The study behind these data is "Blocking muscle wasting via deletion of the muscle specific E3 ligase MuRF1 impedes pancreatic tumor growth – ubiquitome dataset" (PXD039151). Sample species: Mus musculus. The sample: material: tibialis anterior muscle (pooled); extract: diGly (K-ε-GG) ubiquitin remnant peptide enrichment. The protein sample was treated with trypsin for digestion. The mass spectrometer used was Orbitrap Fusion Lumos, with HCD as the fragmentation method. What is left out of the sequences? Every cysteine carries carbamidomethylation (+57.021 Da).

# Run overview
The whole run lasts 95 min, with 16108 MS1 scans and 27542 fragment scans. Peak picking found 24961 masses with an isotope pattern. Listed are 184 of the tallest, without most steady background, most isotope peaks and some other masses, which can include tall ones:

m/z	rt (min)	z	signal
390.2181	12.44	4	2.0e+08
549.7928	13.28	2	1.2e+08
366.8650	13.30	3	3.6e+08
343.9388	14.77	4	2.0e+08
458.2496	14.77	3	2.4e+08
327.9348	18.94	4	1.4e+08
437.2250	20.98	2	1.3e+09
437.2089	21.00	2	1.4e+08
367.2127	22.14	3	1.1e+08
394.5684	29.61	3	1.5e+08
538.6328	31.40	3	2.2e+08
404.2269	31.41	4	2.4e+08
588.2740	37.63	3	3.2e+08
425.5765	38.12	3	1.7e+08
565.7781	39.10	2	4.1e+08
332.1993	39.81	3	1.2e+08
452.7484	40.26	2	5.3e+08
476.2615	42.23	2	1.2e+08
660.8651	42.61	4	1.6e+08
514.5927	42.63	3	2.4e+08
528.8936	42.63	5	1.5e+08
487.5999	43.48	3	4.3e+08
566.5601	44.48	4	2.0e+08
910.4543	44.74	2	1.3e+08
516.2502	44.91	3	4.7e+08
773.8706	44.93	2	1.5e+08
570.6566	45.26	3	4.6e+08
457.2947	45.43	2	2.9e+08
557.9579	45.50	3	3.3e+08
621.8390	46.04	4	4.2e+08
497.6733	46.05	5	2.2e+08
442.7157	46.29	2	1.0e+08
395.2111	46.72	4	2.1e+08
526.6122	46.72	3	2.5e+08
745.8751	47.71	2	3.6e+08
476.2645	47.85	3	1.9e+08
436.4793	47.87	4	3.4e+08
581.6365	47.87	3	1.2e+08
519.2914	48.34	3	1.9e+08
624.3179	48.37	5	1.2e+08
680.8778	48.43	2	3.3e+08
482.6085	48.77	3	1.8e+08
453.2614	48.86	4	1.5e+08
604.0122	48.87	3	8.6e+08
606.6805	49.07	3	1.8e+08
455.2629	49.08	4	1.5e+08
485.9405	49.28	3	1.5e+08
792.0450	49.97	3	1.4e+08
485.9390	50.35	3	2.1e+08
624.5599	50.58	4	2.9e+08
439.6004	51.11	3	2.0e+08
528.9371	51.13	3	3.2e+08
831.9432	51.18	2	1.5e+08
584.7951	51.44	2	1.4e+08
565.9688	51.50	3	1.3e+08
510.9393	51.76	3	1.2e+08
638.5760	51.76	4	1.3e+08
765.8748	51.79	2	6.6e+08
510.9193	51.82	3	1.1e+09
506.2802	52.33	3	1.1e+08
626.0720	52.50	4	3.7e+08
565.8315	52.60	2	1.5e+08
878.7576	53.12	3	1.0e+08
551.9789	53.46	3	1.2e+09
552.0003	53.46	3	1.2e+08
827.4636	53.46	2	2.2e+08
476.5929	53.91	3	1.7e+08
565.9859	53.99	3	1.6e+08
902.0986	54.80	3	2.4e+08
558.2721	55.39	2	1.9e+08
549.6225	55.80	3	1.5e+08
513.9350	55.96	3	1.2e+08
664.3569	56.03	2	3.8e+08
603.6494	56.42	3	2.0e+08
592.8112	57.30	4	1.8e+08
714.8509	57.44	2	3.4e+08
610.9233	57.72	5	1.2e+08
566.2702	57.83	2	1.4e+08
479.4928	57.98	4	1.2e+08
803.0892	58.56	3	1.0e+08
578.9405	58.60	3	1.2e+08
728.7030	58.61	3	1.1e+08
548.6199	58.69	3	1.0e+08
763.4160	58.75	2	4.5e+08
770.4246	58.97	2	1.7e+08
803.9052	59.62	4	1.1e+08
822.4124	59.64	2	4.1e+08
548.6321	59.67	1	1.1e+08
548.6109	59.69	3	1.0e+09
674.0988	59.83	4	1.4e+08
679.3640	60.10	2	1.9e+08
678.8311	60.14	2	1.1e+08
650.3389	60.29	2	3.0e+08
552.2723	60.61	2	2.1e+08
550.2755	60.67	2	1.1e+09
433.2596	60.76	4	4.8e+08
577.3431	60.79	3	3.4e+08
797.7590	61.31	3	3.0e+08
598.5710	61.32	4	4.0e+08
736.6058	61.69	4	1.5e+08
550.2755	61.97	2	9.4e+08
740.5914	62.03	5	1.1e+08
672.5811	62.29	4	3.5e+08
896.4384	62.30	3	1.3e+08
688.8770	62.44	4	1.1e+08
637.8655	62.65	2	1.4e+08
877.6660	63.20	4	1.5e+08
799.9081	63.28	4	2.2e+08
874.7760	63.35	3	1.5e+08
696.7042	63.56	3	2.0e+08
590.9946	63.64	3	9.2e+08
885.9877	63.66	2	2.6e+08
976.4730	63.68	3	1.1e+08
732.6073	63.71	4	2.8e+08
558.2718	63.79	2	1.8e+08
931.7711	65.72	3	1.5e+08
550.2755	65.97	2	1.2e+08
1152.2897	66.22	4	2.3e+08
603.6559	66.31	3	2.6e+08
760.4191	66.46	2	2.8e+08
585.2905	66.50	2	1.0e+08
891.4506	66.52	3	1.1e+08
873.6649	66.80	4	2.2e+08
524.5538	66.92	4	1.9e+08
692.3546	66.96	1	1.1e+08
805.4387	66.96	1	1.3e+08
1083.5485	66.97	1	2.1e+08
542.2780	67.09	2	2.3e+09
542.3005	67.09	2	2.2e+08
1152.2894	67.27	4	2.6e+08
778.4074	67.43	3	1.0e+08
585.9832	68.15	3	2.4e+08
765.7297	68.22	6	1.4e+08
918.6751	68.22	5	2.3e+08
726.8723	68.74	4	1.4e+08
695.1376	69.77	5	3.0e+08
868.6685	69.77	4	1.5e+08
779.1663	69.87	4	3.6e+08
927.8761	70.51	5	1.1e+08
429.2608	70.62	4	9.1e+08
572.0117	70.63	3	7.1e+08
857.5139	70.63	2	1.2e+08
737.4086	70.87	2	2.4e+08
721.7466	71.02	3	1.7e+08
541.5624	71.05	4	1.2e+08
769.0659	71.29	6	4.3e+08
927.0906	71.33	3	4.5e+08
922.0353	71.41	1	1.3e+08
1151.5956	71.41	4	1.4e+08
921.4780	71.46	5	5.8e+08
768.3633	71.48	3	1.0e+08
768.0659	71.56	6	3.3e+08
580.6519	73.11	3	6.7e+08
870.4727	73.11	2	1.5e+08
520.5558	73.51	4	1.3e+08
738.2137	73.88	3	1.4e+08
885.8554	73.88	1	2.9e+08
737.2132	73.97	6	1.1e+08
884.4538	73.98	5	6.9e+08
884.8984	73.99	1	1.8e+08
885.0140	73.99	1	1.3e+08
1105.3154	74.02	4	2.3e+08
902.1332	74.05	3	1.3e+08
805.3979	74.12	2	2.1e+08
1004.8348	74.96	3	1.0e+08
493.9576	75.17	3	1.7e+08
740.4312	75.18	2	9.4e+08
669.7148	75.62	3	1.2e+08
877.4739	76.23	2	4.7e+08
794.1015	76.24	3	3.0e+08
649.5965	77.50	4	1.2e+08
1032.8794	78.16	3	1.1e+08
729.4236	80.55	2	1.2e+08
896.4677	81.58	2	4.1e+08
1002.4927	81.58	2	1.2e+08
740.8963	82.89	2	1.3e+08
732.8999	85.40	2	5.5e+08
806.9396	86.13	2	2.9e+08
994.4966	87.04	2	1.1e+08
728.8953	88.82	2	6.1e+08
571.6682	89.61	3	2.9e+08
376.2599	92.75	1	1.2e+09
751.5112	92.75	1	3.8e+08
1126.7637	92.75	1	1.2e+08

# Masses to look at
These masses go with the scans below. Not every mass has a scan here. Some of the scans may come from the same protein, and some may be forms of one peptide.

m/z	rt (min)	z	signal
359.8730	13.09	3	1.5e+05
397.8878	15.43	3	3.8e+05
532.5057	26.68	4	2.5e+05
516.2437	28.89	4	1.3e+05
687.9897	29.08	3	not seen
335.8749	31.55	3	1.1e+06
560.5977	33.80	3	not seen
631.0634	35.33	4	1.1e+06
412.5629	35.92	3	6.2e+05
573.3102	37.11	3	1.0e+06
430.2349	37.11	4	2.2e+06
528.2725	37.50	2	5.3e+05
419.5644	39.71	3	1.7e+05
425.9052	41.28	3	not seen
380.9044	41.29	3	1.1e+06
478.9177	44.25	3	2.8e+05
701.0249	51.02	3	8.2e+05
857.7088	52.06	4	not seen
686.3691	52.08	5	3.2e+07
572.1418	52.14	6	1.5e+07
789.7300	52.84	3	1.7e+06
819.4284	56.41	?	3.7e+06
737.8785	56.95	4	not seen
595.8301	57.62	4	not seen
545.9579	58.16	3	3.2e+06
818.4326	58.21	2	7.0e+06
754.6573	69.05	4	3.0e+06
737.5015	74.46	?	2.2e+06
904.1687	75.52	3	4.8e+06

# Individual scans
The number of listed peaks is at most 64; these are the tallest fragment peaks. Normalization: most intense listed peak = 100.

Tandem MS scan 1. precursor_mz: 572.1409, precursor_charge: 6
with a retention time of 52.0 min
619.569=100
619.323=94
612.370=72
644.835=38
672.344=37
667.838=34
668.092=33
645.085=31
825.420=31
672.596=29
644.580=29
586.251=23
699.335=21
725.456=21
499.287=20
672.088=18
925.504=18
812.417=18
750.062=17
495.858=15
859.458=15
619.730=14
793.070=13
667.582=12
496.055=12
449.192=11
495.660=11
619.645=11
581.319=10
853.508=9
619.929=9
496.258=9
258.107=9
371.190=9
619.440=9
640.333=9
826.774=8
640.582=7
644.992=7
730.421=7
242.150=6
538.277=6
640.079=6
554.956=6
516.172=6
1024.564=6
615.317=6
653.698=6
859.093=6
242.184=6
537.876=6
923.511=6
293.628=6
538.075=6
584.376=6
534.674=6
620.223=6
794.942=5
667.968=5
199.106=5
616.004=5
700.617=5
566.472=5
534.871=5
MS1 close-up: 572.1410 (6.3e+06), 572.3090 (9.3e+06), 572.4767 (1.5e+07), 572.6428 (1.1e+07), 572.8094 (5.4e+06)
Rank 1: LKGEALLQTPECEIKEEGKIHVLILHNCR (0.99)
Assignments: 612.370 (b6), 825.420 (y20³⁺), 586.251 (y4), 699.335 (y5), 725.456 (b7), 499.287 (b5), 925.504 (y7), 812.417 (y6), 750.062 (y18³⁺), 859.458 (y14²⁺), 793.070 (y19³⁺), 449.192 (y3), 581.319 (y9²⁺), 853.508 (b8), 258.107 (internal GEA), 371.190 (internal GEAL), 730.421 (y12²⁺), 516.172 (internal PECE), 1024.564 (y8), 653.698 (y16³⁺), 859.093 (y21³⁺), 242.184 (b2), 923.511 (y15²⁺), 293.628 (y4²⁺), 584.376 (a6), 794.942 (y13²⁺), 616.004 (y15³⁺)

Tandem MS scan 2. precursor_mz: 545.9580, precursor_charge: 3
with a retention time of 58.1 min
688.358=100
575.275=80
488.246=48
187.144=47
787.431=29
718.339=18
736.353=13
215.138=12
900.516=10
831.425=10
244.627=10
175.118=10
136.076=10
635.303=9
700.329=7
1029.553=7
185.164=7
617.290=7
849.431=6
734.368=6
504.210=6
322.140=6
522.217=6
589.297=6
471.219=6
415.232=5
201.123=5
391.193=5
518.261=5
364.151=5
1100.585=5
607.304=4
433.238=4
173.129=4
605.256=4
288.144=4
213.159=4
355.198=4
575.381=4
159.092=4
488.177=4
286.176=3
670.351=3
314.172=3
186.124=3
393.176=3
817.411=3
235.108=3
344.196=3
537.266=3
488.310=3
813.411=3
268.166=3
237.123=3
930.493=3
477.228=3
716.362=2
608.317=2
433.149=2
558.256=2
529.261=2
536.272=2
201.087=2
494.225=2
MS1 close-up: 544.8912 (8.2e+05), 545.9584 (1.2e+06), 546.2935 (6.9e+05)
Rank 1: TISAYAELVISPSER (0.95)
Assignments: 688.358 (y6), 575.275 (y5), 488.246 (y4), 187.144 (a2), 787.431 (y7), 718.339 (b7-H2O), 736.353 (b7), 215.138 (b2), 900.516 (y8), 831.425 (b8-H2O), 244.627 (y4²⁺), 175.118 (y1), 136.076 (imm(Y)), 1029.553 (y9), 185.164 (internal LV-CO), 849.431 (b8), 322.140 (internal SAY), 589.297 (b6-H2O), 471.219 (y4-NH3), 201.123 (internal IS), 391.193 (y3), 518.261 (b5-H2O), 364.151 (internal YAE), 1100.585 (y10), 607.304 (b6), 173.129 (internal IS-CO), 288.144 (y5²⁺), 213.159 (internal LV), 355.198 (b4-H2O), 670.351 (y6-H2O), 314.172 (internal AEL), 393.176 (internal SAYA), 235.108 (internal AY), 930.493 (b9-H2O), 558.256 (y5-NH3), 536.272 (b5), 201.087 (internal AE)

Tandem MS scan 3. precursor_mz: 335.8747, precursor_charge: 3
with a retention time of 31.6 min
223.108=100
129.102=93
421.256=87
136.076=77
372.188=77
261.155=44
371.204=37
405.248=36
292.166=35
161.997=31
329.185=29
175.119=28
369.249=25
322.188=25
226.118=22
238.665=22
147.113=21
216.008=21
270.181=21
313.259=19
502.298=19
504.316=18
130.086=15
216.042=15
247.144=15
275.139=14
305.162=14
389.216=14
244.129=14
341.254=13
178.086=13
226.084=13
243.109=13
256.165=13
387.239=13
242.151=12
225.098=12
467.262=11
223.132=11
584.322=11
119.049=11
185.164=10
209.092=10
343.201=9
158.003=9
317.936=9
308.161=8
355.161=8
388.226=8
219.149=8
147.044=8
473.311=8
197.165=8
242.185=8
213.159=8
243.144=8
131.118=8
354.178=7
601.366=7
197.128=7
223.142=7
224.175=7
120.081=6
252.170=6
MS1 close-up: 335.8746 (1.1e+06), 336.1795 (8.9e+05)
Rank 1: YKIVLQNK (0.99)
Assignments: 129.102 (y1-H2O), 136.076 (imm(Y)), 372.188 (y3-NH3), 261.155 (y2), 371.204 (y3-H2O), 405.248 (b3), 292.166 (b2), 147.113 (y1), 502.298 (y4), 504.316 (b4), 130.086 (y1-NH3), 275.139 (b2-NH3), 389.216 (y3), 244.129 (y2-NH3), 341.254 (internal KIV), 387.239 (b3-H2O), 388.226 (b3-NH3), 243.144 (y2-H2O), 601.366 (y5)

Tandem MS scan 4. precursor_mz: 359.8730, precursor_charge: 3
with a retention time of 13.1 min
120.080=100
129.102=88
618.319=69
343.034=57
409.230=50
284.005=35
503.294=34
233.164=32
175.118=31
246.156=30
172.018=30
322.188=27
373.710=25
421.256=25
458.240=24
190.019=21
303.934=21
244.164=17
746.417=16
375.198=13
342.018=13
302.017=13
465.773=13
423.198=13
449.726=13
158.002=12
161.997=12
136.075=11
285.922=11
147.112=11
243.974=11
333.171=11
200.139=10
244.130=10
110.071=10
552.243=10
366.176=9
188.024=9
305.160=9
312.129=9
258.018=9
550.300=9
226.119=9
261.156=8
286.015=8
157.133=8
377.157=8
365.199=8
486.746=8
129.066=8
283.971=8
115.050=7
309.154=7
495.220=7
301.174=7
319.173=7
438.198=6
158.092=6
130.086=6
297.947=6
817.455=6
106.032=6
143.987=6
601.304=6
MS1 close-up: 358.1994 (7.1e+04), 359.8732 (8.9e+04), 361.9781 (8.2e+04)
Rank 1: FIAKDKEAR (0.99)
Assignments: 120.080 (imm(F)), 618.319 (y5), 409.230 (y7²⁺), 503.294 (y4), 233.164 (a2), 175.118 (y1), 246.156 (y2), 373.710 (y6²⁺), 746.417 (y6), 375.198 (y3), 465.773 (y8²⁺), 261.156 (b2), 365.199 (y6-NH3²⁺), 158.092 (y1-NH3), 817.455 (y7), 601.304 (y5-NH3)

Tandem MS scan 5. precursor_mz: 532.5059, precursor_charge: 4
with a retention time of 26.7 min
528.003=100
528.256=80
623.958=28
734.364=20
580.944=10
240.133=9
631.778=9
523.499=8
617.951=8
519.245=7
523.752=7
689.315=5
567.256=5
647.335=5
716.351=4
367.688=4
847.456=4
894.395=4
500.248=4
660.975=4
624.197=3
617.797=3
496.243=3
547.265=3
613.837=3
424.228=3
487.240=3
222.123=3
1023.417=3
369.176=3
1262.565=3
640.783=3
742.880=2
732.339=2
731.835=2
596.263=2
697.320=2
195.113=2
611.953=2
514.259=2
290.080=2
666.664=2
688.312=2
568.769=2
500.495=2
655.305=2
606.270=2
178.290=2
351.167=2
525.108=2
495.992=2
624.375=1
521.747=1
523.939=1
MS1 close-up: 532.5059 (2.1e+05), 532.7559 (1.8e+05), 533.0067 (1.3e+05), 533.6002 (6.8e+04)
Rank 1: EKETARFECEISKENEK (0.99)
Assignments: 528.003 (prec-H2O⁴⁺), 528.256 (prec-NH3⁴⁺), 623.958 (y15³⁺), 734.364 (y6), 580.944 (y14³⁺), 240.133 (b2-H2O), 631.778 (b10-H2O²⁺), 617.951 (b15³⁺), 519.245 (y4), 567.256 (b9-H2O²⁺), 647.335 (y5), 716.351 (y6-H2O), 367.688 (y6²⁺), 847.456 (y7), 500.248 (y16⁴⁺), 660.975 (b16³⁺), 496.243 (b8²⁺), 547.265 (y13³⁺), 424.228 (y7²⁺), 487.240 (b8-H2O²⁺), 369.176 (b3-H2O), 1262.565 (b10-H2O), 640.783 (b10²⁺), 732.339 (b12-NH3²⁺), 731.835 (b12-H2O²⁺), 697.320 (b11²⁺), 290.080 (internal EC), 666.664 (y16³⁺), 688.312 (b11-H2O²⁺), 568.769 (y9²⁺), 500.495 (y16⁴⁺+i)

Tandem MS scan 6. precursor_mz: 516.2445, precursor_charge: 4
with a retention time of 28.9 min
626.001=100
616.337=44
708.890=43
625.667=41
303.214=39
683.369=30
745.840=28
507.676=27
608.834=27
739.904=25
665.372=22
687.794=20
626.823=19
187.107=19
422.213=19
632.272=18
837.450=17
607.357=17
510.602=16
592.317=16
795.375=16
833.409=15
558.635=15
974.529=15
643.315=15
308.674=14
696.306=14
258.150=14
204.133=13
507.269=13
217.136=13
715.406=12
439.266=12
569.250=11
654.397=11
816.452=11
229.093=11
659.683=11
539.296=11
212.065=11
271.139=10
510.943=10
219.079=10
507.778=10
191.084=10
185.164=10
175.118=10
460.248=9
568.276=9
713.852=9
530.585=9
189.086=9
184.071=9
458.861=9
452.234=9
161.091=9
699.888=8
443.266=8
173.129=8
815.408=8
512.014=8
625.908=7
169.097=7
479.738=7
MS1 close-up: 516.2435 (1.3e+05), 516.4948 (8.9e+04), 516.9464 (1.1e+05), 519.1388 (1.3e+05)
Rank 1: NNMIVVQGDKHQMM(ox)SEGK (0.45); NNMIVVQGDKHQM(ox)MSEGK (0.45)
Assignments (best match): 745.840 (y13²⁺), 687.794 (y12-NH3²⁺), 187.107 (y2-NH3), 632.272 (y11²⁺), 795.375 (y14²⁺), 696.306 (y12²⁺), 204.133 (y2), 229.093 (b2), 212.065 (b2-NH3), 568.276 (y15³⁺), 530.585 (y14³⁺)

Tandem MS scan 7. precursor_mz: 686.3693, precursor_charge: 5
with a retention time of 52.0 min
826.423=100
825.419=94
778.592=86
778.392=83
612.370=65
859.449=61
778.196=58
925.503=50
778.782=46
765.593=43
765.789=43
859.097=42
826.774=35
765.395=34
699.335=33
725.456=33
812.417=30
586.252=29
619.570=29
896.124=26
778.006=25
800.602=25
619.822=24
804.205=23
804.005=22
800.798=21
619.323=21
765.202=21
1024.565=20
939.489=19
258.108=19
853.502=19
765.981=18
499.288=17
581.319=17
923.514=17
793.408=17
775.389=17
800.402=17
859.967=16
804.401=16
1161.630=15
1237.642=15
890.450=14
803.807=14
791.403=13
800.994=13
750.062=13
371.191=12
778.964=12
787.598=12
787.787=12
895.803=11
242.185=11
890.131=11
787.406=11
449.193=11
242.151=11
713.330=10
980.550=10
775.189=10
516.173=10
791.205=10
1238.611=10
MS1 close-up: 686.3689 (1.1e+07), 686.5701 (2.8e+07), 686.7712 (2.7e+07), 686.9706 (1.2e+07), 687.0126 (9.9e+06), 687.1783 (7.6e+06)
The same neutral mass as scan 1, in a different charge state and at about the same time. Recurring here: that scan's y7, y8, y9²⁺, y14²⁺, y15²⁺, y18³⁺, y20³⁺ and y21³⁺.
Rank 1: LKGEALLQTPECEIKEEGKIHVLILHNCR (0.99)
Assignments: 825.419 (y20³⁺), 612.370 (b6), 859.449 (y14²⁺), 925.503 (y7), 859.097 (y21³⁺), 699.335 (y5), 725.456 (b7), 812.417 (y6), 586.252 (y4), 1024.565 (y8), 939.489 (y23³⁺), 258.108 (internal GEA), 853.502 (b8), 499.288 (b5), 581.319 (y9²⁺), 923.514 (y15²⁺), 1161.630 (y9), 1237.642 (y20²⁺), 750.062 (y18³⁺), 371.191 (internal GEAL), 242.185 (b2), 449.193 (y3), 516.173 (internal PECE)

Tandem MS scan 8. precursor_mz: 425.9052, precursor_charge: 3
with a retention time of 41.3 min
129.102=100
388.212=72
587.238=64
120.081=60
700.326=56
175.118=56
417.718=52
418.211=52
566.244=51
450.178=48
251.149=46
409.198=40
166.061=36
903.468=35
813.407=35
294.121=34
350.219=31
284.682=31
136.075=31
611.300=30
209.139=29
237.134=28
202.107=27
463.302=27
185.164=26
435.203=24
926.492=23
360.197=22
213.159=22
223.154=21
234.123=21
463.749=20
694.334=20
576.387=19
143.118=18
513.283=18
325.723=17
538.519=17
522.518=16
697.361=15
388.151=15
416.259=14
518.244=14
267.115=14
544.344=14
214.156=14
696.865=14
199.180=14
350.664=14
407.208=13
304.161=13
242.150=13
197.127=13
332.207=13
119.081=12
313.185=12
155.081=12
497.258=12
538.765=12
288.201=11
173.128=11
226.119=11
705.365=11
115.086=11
Rank 1: IHVLILHN(deam)CR (0.99)
Assignments: 388.212 (y9³⁺), 587.238 (y4), 700.326 (y5), 175.118 (y1), 450.178 (y3), 251.149 (b2), 813.407 (y6), 294.121 (y4²⁺), 350.219 (b3), 463.302 (b4), 926.492 (y7), 223.154 (a2), 463.749 (y7²⁺), 576.387 (b5), 513.283 (y8²⁺), 350.664 (y5²⁺), 407.208 (y6²⁺), 332.207 (b3-H2O)

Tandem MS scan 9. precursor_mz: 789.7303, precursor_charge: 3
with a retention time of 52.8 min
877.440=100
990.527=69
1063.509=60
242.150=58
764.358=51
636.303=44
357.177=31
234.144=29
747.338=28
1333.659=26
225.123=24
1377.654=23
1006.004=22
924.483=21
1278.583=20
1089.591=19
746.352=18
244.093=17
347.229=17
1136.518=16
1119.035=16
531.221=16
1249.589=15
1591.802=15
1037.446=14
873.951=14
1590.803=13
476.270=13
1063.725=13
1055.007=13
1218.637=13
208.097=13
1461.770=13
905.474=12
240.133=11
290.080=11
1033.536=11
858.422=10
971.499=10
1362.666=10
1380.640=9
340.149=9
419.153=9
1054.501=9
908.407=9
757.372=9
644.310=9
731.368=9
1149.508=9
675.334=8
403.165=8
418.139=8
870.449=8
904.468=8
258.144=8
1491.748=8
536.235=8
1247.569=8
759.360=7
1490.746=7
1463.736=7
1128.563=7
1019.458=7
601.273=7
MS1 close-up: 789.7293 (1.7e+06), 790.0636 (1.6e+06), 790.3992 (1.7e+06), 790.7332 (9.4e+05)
Rank 1: LQDYTGVEKDEVILQCEISK (0.99)
Assignments: 877.440 (y7), 990.527 (y8), 1063.509 (y18²⁺), 242.150 (b2), 764.358 (y6), 636.303 (y5), 357.177 (b3), 234.144 (y2), 747.338 (y6-NH3), 1333.659 (y11), 225.123 (b2-NH3), 1377.654 (b12), 1006.004 (y17²⁺), 924.483 (y16²⁺), 1278.583 (b11), 1089.591 (y9), 746.352 (y6-H2O), 244.093 (internal QD), 347.229 (y3), 1119.035 (y19-NH3²⁺), 531.221 (internal LQCE), 1591.802 (y13+i), 873.951 (y15²⁺), 1590.803 (y13), 476.270 (y4), 1055.007 (y18-NH3²⁺), 1218.637 (y10), 1461.770 (y12), 240.133 (internal EK-H2O), 290.080 (internal CE), 340.149 (b3-NH3), 1054.501 (y18-H2O²⁺), 403.165 (internal CEI), 418.139 (internal QCE), 258.144 (internal EK), 1491.748 (b13+i), 759.360 (b7-H2O), 1490.746 (b13)

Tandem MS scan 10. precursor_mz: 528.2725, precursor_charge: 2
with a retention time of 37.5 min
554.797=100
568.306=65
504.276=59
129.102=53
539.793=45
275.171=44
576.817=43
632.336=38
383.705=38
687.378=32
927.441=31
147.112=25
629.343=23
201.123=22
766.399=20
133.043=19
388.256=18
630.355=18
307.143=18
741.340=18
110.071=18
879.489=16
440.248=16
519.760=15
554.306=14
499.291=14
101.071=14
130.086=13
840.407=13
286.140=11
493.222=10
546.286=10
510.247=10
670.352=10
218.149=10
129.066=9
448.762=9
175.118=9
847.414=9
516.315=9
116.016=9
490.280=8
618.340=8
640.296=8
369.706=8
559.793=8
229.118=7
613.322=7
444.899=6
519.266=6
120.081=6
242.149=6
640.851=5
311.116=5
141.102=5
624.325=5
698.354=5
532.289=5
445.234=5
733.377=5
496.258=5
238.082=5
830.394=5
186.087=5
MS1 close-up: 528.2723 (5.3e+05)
Rank 1: KSVTFWCK (0.99)
Assignments: 129.102 (y1-H2O), 927.441 (y7), 147.112 (y1), 133.043 (imm(C(cam))), 307.143 (y2), 741.340 (y5), 519.760 (prec-NH3²⁺), 130.086 (y1-NH3), 840.407 (y6), 493.222 (y3), 546.286 (b5-NH3), 640.296 (y4), 519.266 (prec-H2O²⁺), 120.081 (imm(F))

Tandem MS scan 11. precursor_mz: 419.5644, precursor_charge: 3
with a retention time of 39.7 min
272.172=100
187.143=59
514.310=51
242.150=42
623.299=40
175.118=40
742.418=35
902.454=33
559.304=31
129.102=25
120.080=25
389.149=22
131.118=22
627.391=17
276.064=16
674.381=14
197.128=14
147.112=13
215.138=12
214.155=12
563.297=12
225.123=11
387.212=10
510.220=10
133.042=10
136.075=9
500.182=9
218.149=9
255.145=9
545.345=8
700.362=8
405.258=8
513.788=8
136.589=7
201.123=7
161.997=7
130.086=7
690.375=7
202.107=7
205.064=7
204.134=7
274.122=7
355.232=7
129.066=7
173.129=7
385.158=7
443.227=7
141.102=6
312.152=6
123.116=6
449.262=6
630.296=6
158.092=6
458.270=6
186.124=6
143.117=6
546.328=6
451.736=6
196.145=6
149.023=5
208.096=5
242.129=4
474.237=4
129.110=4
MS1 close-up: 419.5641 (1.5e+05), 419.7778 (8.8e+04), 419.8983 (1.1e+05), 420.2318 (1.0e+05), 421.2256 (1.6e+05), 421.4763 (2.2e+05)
Rank 1: LQICDIK(gg)PR (0.99)
Assignments: 272.172 (y2), 514.310 (y3), 242.150 (b2), 175.118 (y1), 742.418 (y5), 902.454 (y6), 389.149 (internal ICD), 627.391 (y4), 276.064 (internal CD), 214.155 (a2), 563.297 (y8-H2O²⁺), 225.123 (b2-NH3), 133.042 (imm(C(cam))), 255.145 (y2-NH3), 136.589 (y2²⁺), 274.122 (internal IC), 355.232 (b3), 630.296 (b5), 158.092 (y1-NH3), 451.736 (y6²⁺)

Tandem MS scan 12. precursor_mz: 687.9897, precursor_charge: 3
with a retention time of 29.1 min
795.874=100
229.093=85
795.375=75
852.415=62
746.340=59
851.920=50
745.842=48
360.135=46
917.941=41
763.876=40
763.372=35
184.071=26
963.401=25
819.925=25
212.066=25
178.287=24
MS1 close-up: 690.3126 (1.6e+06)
Rank 1: NNMIVVQGDKHQM(ox)MSEGK (0.45); NNMIVVQGDKHQMM(ox)SEGK (0.45)
Assignments (best match): 795.874 (y14²⁺+i), 229.093 (b2), 795.375 (y14²⁺), 852.415 (y15²⁺+i), 746.340 (y13²⁺+i), 851.920 (y15²⁺), 745.842 (y13²⁺), 360.135 (b3), 763.876 (y14-CH4SO²⁺+i), 763.372 (y14-CH4SO²⁺), 963.401 (y8), 212.066 (b2-NH3)

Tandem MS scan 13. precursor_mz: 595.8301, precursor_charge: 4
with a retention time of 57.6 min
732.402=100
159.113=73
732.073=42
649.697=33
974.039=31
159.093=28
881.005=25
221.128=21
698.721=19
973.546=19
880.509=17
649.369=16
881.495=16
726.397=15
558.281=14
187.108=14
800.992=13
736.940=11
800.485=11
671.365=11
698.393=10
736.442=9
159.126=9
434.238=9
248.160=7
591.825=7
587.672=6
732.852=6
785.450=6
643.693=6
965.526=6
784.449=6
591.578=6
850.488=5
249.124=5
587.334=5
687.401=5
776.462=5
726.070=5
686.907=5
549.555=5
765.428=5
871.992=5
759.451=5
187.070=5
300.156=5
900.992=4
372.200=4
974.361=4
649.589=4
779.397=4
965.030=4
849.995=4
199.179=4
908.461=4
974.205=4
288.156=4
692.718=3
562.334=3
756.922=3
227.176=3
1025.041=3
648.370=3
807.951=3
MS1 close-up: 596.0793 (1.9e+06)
Rank 1: SVTFWCKVNRLNVTLKWTK (0.99)
Assignments: 732.402 (y17³⁺+i), 159.113 (a2), 732.073 (y17³⁺), 649.697 (b16³⁺), 974.039 (b16²⁺), 159.093 (imm(W)), 881.005 (y14²⁺+i), 221.128 (internal TF-CO), 698.721 (y16³⁺+i), 973.546 (y15²⁺), 880.509 (y14²⁺), 649.369 (y15³⁺), 187.108 (b2), 800.992 (y13²⁺+i), 736.940 (y12²⁺+i), 800.485 (y13²⁺), 698.393 (y16³⁺), 736.442 (y12²⁺), 434.238 (y3), 248.160 (y2), 591.825 (prec-NH3⁴⁺+i), 587.672 (y14³⁺+i), 965.526 (b16-NH3²⁺), 591.578 (prec-NH3⁴⁺), 249.124 (internal TF), 587.334 (y14³⁺), 776.462 (y6), 686.907 (y11²⁺), 871.992 (y14-NH3²⁺), 759.451 (y6-NH3), 900.992 (b15-H2O²⁺), 965.030 (b16-H2O²⁺), 288.156 (b3), 562.334 (y4)

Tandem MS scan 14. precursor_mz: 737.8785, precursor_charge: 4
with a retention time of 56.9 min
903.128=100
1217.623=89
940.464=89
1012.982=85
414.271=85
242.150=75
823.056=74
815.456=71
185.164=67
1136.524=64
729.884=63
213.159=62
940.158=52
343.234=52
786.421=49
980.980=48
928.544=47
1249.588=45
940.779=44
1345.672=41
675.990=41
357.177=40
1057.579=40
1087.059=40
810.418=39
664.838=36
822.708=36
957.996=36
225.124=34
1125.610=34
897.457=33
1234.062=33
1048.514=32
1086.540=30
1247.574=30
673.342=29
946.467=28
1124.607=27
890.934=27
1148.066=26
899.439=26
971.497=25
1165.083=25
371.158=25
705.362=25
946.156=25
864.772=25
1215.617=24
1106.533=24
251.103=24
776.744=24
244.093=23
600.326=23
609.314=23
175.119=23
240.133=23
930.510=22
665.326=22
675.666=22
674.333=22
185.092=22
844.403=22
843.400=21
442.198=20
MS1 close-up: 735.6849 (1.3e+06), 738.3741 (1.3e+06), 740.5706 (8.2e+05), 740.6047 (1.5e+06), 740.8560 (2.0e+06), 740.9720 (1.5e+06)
Relative to scan 9, the neutral mass is about 581.32 Da heavier. The peaks in common include scan 9's b2 and b3. Moved by the same mass: that scan's y2 to 815.456 (y8 here), y3 to 928.544 (y9 here), y4 to 1057.579 (y10 here), y5 to 1217.623 (y11 here), y6 to 1345.672 (y12 here).
Rank 1: LQDYTGVEKDEVILQCEISKADAPVK (0.99)
Assignments: 903.128 (y24³⁺), 1217.623 (y11), 414.271 (y4), 242.150 (b2), 815.456 (y8), 185.164 (internal VI-CO), 729.884 (y13²⁺), 213.159 (internal VI), 343.234 (y3), 786.421 (y14²⁺), 928.544 (y9), 1345.672 (y12), 357.177 (b3), 1057.579 (y10), 810.418 (y22³⁺), 664.838 (y12-NH3²⁺), 957.996 (y17²⁺), 225.124 (b2-NH3), 673.342 (y12²⁺), 946.467 (b16²⁺), 864.772 (y23³⁺), 776.744 (y21³⁺), 244.093 (internal QD), 600.326 (y6), 609.314 (y11²⁺)

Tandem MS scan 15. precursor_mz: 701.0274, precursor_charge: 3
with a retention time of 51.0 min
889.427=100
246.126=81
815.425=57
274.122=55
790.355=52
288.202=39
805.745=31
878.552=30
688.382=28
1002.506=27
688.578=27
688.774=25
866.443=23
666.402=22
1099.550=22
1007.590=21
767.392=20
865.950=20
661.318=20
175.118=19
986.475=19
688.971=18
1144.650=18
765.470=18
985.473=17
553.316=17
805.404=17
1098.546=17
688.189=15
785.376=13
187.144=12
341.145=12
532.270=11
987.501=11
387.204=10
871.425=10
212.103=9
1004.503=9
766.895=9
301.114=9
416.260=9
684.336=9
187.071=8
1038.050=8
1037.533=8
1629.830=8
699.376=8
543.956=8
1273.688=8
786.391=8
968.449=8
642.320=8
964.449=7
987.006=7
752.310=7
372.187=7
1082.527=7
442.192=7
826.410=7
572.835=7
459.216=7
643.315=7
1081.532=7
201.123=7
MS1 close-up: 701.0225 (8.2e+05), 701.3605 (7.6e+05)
Rank 1: GENVK(gg)SAANLIVEEEDLR with an M+1 precursor (0.99)
Assignments: 889.427 (y7), 790.355 (y6), 288.202 (y2), 1002.506 (y8), 1099.550 (b10+i), 661.318 (y5), 175.118 (y1), 986.475 (b9+i), 985.473 (b9), 1098.546 (b10), 532.270 (y4), 871.425 (b8), 301.114 (b3), 187.071 (b2), 968.449 (b9-NH3), 642.320 (b5), 1082.527 (b10-NH3+i), 1081.532 (b10-NH3)

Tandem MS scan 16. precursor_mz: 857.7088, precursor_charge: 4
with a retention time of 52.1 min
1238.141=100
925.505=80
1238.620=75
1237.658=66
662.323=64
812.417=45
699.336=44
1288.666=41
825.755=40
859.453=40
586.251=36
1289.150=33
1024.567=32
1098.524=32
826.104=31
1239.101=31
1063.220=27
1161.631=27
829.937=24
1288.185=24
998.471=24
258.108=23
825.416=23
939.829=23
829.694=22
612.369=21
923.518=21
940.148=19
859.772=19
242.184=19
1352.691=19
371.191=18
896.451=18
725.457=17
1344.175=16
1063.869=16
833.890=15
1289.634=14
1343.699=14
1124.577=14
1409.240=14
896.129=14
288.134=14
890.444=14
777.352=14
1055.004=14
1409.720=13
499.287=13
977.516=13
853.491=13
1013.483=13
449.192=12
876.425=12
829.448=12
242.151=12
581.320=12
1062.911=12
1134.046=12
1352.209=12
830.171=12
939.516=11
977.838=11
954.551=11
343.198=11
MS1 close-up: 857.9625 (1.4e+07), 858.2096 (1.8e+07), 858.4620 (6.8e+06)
Same neutral mass as scan 7, at another charge and at about the same time. Recurring here: that scan's y7, y8, y9, y9²⁺, y14²⁺, y15²⁺, y20²⁺ and y20³⁺.
Rank 1: LKGEALLQTPECEIKEEGKIHVLILHNCR (0.99)
Assignments: 925.505 (y7), 1237.658 (y20²⁺), 662.323 (b12-NH3²⁺), 812.417 (y6), 699.336 (y5), 825.755 (y20³⁺+i), 859.453 (y14²⁺), 586.251 (y4), 1024.567 (y8), 1161.631 (y9), 1288.185 (y21²⁺), 258.108 (internal GEA), 825.416 (y20³⁺), 612.369 (b6), 923.518 (y15²⁺), 242.184 (b2), 371.191 (internal GEAL), 725.457 (b7), 1343.699 (y22-NH3²⁺), 1124.577 (y18²⁺), 499.287 (b5), 449.192 (y3), 242.151 (internal LQ), 581.320 (y9²⁺), 1352.209 (y22²⁺), 954.551 (b9), 343.198 (internal LQT)

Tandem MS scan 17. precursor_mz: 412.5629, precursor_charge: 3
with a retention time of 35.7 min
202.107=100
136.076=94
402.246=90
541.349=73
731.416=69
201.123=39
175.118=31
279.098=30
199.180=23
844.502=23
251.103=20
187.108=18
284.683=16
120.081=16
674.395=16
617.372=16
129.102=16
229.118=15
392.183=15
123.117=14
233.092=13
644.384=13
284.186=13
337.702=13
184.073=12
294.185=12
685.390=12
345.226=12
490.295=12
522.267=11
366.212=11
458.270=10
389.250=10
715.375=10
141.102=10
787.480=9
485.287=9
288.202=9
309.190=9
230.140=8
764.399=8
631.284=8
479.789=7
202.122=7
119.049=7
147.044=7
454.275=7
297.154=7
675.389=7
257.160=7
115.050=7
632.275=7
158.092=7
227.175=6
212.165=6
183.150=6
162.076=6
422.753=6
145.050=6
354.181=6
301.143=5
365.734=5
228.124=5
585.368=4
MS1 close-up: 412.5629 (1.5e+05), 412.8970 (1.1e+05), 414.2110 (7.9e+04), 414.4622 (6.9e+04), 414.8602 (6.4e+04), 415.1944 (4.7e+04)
Rank 1: YDIISK(gg)GAVR (0.99)
Assignments: 136.076 (imm(Y)), 402.246 (y4), 731.416 (y6), 175.118 (y1), 279.098 (b2), 844.502 (y7), 251.103 (a2), 392.183 (b3), 644.384 (y5), 345.226 (y3), 366.212 (y6²⁺), 257.160 (y2-NH3), 158.092 (y1-NH3), 422.753 (y7²⁺)

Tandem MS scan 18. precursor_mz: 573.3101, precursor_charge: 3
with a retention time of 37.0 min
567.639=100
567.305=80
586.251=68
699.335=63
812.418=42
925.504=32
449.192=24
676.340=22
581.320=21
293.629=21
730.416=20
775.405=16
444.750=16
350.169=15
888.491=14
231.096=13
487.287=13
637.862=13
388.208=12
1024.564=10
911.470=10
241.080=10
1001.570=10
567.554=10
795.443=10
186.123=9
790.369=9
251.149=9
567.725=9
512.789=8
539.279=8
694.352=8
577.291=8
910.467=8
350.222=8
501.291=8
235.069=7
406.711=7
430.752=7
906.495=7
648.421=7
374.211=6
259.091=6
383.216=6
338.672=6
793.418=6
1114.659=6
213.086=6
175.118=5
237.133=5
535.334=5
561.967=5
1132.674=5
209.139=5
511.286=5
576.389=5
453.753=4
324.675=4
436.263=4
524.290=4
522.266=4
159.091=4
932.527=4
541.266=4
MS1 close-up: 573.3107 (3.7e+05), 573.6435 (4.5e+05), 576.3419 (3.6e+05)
Relative to scan 1, the neutral mass is about 1709.89 Da lighter. Recurring here: that scan's y4, y4²⁺, y5, y6, y7, y8, y9²⁺ and y12²⁺.
Rank 1: EEGKIHVLILHNCR (0.99)
Assignments: 567.639 (prec-NH3³⁺), 567.305 (prec-H2O³⁺), 586.251 (y4), 699.335 (y5), 812.418 (y6), 925.504 (y7), 449.192 (y3), 676.340 (b6-H2O), 581.320 (y9²⁺), 293.629 (y4²⁺), 730.416 (y12²⁺), 775.405 (b7-H2O), 444.750 (b8-H2O²⁺), 350.169 (y5²⁺), 888.491 (b8-H2O), 231.096 (a2), 637.862 (y10²⁺), 388.208 (b7-H2O²⁺), 1024.564 (y8), 241.080 (b2-H2O), 1001.570 (b9-H2O), 186.123 (internal GK), 251.149 (internal IH), 512.789 (y8²⁺), 539.279 (b5-H2O), 694.352 (b6), 501.291 (b9-H2O²⁺), 406.711 (y6²⁺), 906.495 (b8), 259.091 (b2), 338.672 (b6-H2O²⁺), 793.418 (b7), 1114.659 (b10-H2O), 175.118 (y1), 237.133 (internal HV), 1132.674 (b10), 209.139 (internal HV-CO), 453.753 (b8²⁺), 436.263 (internal GKIH)

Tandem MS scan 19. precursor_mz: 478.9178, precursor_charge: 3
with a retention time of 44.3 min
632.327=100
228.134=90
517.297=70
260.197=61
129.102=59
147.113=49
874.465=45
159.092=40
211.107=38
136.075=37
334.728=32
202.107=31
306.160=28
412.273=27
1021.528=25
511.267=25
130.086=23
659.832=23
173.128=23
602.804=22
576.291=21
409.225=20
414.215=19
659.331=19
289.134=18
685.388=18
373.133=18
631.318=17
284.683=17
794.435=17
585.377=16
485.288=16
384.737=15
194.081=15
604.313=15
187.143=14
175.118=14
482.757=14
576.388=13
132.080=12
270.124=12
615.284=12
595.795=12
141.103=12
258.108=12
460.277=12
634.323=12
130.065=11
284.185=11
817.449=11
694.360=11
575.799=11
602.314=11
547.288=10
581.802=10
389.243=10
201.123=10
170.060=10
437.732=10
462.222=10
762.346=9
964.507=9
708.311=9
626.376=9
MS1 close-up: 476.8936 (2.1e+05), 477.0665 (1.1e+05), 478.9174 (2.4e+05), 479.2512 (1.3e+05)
Rank 1: VQWFK(gg)DGAEIK (0.99)
Assignments: 632.327 (y6), 228.134 (b2), 517.297 (y5), 260.197 (y2), 129.102 (y1-H2O), 147.113 (y1), 874.465 (y7), 159.092 (imm(W)), 211.107 (b2-NH3), 1021.528 (y8), 511.267 (y8²⁺), 130.086 (y1-NH3), 659.832 (y10-NH3²⁺), 576.291 (internal WFK(gg)), 414.215 (b3), 659.331 (y10-H2O²⁺), 373.133 (internal DGAE), 604.313 (y9²⁺), 595.795 (y9-NH3²⁺), 258.108 (internal GAE), 460.277 (y4), 389.243 (y3), 437.732 (y7²⁺)

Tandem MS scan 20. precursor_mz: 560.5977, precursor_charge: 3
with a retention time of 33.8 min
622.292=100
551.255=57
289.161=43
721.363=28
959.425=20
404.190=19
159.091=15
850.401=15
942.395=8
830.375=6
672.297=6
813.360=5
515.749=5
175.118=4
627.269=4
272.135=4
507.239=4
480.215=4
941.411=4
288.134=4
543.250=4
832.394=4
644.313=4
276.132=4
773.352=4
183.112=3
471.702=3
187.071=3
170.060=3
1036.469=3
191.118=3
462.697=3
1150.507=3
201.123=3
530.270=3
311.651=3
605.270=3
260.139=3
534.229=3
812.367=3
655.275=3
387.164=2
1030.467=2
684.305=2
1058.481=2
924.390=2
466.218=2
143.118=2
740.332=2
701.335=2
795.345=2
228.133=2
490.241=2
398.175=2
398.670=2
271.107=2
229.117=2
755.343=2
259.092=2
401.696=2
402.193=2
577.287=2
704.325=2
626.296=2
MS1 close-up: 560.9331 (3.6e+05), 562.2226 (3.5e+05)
Rank 1: WTK(gg)NGEEVAFDNR (0.99)
Assignments: 622.292 (y5), 551.255 (y4), 289.161 (y2), 721.363 (y6), 959.425 (b7), 404.190 (y3), 159.091 (imm(W)), 850.401 (y7), 942.395 (b7-NH3), 830.375 (b6), 175.118 (y1), 272.135 (y2-NH3), 480.215 (b7²⁺), 941.411 (b7-H2O), 288.134 (b2), 543.250 (internal K(gg)NGE), 832.394 (y7-H2O), 644.313 (b4), 276.132 (y4²⁺), 471.702 (b7-NH3²⁺), 187.071 (internal GE), 1036.469 (y9), 1150.507 (y10), 201.123 (internal EV-CO), 530.270 (b3), 311.651 (y5²⁺), 605.270 (y5-NH3), 260.139 (a2), 534.229 (y4-NH3), 812.367 (b6-H2O), 387.164 (y3-NH3), 684.305 (b5-NH3), 1058.481 (b8), 701.335 (b5), 229.117 (internal EV), 259.092 (internal EE), 626.296 (b4-H2O)

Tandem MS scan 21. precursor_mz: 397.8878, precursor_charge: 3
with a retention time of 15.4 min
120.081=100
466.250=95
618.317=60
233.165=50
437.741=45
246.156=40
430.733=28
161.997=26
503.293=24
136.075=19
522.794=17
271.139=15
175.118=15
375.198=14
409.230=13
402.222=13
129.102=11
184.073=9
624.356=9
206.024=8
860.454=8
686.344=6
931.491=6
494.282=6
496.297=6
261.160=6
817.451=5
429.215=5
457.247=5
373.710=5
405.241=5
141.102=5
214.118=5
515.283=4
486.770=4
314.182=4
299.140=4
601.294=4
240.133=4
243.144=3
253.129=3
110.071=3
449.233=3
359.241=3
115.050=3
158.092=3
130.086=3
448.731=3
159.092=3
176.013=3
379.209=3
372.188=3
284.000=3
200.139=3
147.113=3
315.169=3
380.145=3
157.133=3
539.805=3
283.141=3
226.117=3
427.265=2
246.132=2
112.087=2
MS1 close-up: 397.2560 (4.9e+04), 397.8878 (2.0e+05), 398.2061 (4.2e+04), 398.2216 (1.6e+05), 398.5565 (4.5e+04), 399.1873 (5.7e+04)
Against scan 4, the neutral mass is about 114.04 Da heavier. Shared peaks include scan 4's b2, y1, y2, y3, y4 and y5. Shifted by that mass, divided by the ion's charge: scan 4's y6 to 860.454, y6²⁺ to 430.733, y7 to 931.491, y7²⁺ to 466.250, y8²⁺ to 522.794.
Rank 1: FIAK(gg)DKEAR (0.99)
Assignments: 120.081 (imm(F)), 466.250 (y7²⁺), 618.317 (y5), 233.165 (a2), 246.156 (y2), 430.733 (y6²⁺), 503.293 (y4), 522.794 (y8²⁺), 175.118 (y1), 375.198 (y3), 409.230 (b6²⁺), 860.454 (y6), 931.491 (y7), 261.160 (b2), 817.451 (b6), 457.247 (y7-H2O²⁺), 314.182 (b3-H2O), 601.294 (y5-NH3), 243.144 (y4-H2O²⁺), 158.092 (y1-NH3), 427.265 (internal IAK(gg)), 112.087 (imm(R-NH3))

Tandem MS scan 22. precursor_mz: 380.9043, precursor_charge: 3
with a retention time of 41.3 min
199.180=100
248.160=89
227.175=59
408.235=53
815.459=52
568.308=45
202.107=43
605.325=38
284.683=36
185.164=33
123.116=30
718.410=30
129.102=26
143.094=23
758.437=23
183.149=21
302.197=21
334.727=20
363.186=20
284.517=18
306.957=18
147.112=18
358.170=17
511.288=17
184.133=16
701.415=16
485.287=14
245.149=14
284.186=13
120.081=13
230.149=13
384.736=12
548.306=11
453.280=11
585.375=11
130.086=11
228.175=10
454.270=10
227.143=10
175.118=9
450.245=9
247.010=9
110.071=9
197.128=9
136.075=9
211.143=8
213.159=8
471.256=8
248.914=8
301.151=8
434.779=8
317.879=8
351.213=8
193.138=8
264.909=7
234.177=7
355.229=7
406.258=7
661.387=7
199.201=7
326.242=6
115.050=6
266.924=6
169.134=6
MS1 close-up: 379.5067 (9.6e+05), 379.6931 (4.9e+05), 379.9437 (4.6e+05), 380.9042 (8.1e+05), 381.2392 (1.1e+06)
Rank 1: IIVPLK(gg)DTK (0.99)
Assignments: 199.180 (a2), 248.160 (y2), 227.175 (b2), 408.235 (y6²⁺), 815.459 (y6), 568.308 (internal PLK(gg)D), 605.325 (y4), 718.410 (y5), 129.102 (y1-H2O), 363.186 (y3), 147.112 (y1), 230.149 (y2-H2O), 453.280 (internal PLK(gg)), 130.086 (y1-NH3), 471.256 (internal LK(gg)D), 326.242 (b3)

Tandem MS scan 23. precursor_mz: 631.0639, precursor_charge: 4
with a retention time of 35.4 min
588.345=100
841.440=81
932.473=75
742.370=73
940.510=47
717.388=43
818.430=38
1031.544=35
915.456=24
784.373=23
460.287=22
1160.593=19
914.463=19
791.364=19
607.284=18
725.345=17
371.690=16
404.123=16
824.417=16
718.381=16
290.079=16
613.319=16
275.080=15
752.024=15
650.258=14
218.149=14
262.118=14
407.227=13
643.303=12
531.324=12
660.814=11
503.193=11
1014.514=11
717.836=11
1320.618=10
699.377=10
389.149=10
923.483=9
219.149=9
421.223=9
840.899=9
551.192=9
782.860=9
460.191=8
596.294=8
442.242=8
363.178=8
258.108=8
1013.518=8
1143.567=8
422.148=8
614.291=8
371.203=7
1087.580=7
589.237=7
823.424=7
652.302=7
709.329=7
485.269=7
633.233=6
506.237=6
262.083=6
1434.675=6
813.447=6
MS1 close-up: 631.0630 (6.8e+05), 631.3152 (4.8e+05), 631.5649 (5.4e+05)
Rank 1: VKEQQEVVFNCEVNTEGAK(gg)AK (0.99)
Assignments: 588.345 (y5), 841.440 (b7), 932.473 (y8), 742.370 (b6), 940.510 (b8), 717.388 (y6), 818.430 (y7), 1031.544 (y9), 915.456 (y8-NH3), 460.287 (y3), 1160.593 (y10), 914.463 (y8-H2O), 791.364 (y13²⁺), 725.345 (b6-NH3), 371.690 (b6²⁺), 404.123 (internal NCE), 824.417 (b7-NH3), 290.079 (internal CE), 613.319 (b5), 275.080 (internal NC), 218.149 (y2), 262.118 (internal FN), 531.324 (y4), 660.814 (y11²⁺), 503.193 (internal NCEV), 1014.514 (y9-NH3), 717.836 (y12²⁺), 1320.618 (y11), 699.377 (y6-H2O), 389.149 (internal CEV), 923.483 (b8-NH3), 421.223 (b7²⁺), 840.899 (y14²⁺), 551.192 (internal FNCE), 782.860 (y13-NH3²⁺), 596.294 (b5-NH3), 442.242 (internal GAK(gg)A), 363.178 (b6-NH3²⁺), 258.108 (internal EQ), 1013.518 (y9-H2O), 1143.567 (y10-NH3), 422.148 (internal FNC), 371.203 (internal GAK(gg)), 1087.580 (b9), 823.424 (b7-H2O), 652.302 (y11-NH3²⁺), 709.329 (y12-NH3²⁺), 485.269 (b4), 262.083 (internal CE-CO), 1434.675 (y12), 813.447 (a7)

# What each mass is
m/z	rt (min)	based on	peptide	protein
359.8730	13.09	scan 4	FIAKDKEAR	Ttn
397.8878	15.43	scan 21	FIAK(gg)DKEAR	Ttn
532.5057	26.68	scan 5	EKETARFECEISKENEK	Ttn
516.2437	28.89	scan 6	NNMIVVQGDKHQMM(ox)SEGK (site uncertain)	Ttn
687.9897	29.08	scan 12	NNMIVVQGDKHQM(ox)MSEGK (site uncertain)	Ttn
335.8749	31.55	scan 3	YKIVLQNK	Ttn
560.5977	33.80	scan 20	WTK(gg)NGEEVAFDNR	Ttn
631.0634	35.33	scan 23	VKEQQEVVFNCEVNTEGAK(gg)AK	Ttn
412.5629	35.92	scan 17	YDIISK(gg)GAVR	Ttn
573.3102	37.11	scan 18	EEGKIHVLILHNCR	Ttn
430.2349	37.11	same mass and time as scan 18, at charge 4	EEGKIHVLILHNCR	Ttn
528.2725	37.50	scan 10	KSVTFWCK	Ttn
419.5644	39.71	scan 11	LQICDIK(gg)PR	Ttn
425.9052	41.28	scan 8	IHVLILHN(deam)CR	Ttn
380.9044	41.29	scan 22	IIVPLK(gg)DTK	Ttn
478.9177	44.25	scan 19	VQWFK(gg)DGAEIK	Ttn
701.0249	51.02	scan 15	GENVK(gg)SAANLIVEEEDLR with an M+1 precursor	Ttn
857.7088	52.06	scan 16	LKGEALLQTPECEIKEEGKIHVLILHNCR	Ttn
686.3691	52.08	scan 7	LKGEALLQTPECEIKEEGKIHVLILHNCR	Ttn
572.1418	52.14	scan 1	LKGEALLQTPECEIKEEGKIHVLILHNCR	Ttn
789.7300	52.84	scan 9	LQDYTGVEKDEVILQCEISK	Ttn
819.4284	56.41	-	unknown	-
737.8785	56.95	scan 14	LQDYTGVEKDEVILQCEISKADAPVK	Ttn
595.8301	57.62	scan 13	SVTFWCKVNRLNVTLKWTK	Ttn
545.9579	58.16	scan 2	TISAYAELVISPSER	Ttn
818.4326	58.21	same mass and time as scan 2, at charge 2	TISAYAELVISPSER	Ttn
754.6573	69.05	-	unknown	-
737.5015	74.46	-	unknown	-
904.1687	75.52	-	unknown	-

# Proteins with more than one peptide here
- Scans 1, 2, 3, 4, 5, 6, 7, 8, 9, 10, 11, 12, 13, 14, 15, 16, 17, 18, 19, 20, 21, 22 and 23: 19 peptides of Titin (Ttn, A2ASS6). These scans cover residues 13813-13838, 13930-13958, 14176-14203, 14208-14217, 14431-14460, 14507-14524, 14538-14567, 14736-14753, 14757-14765, 14772-14780, 14856-14863 and 15234-15248 of its 35213 residues.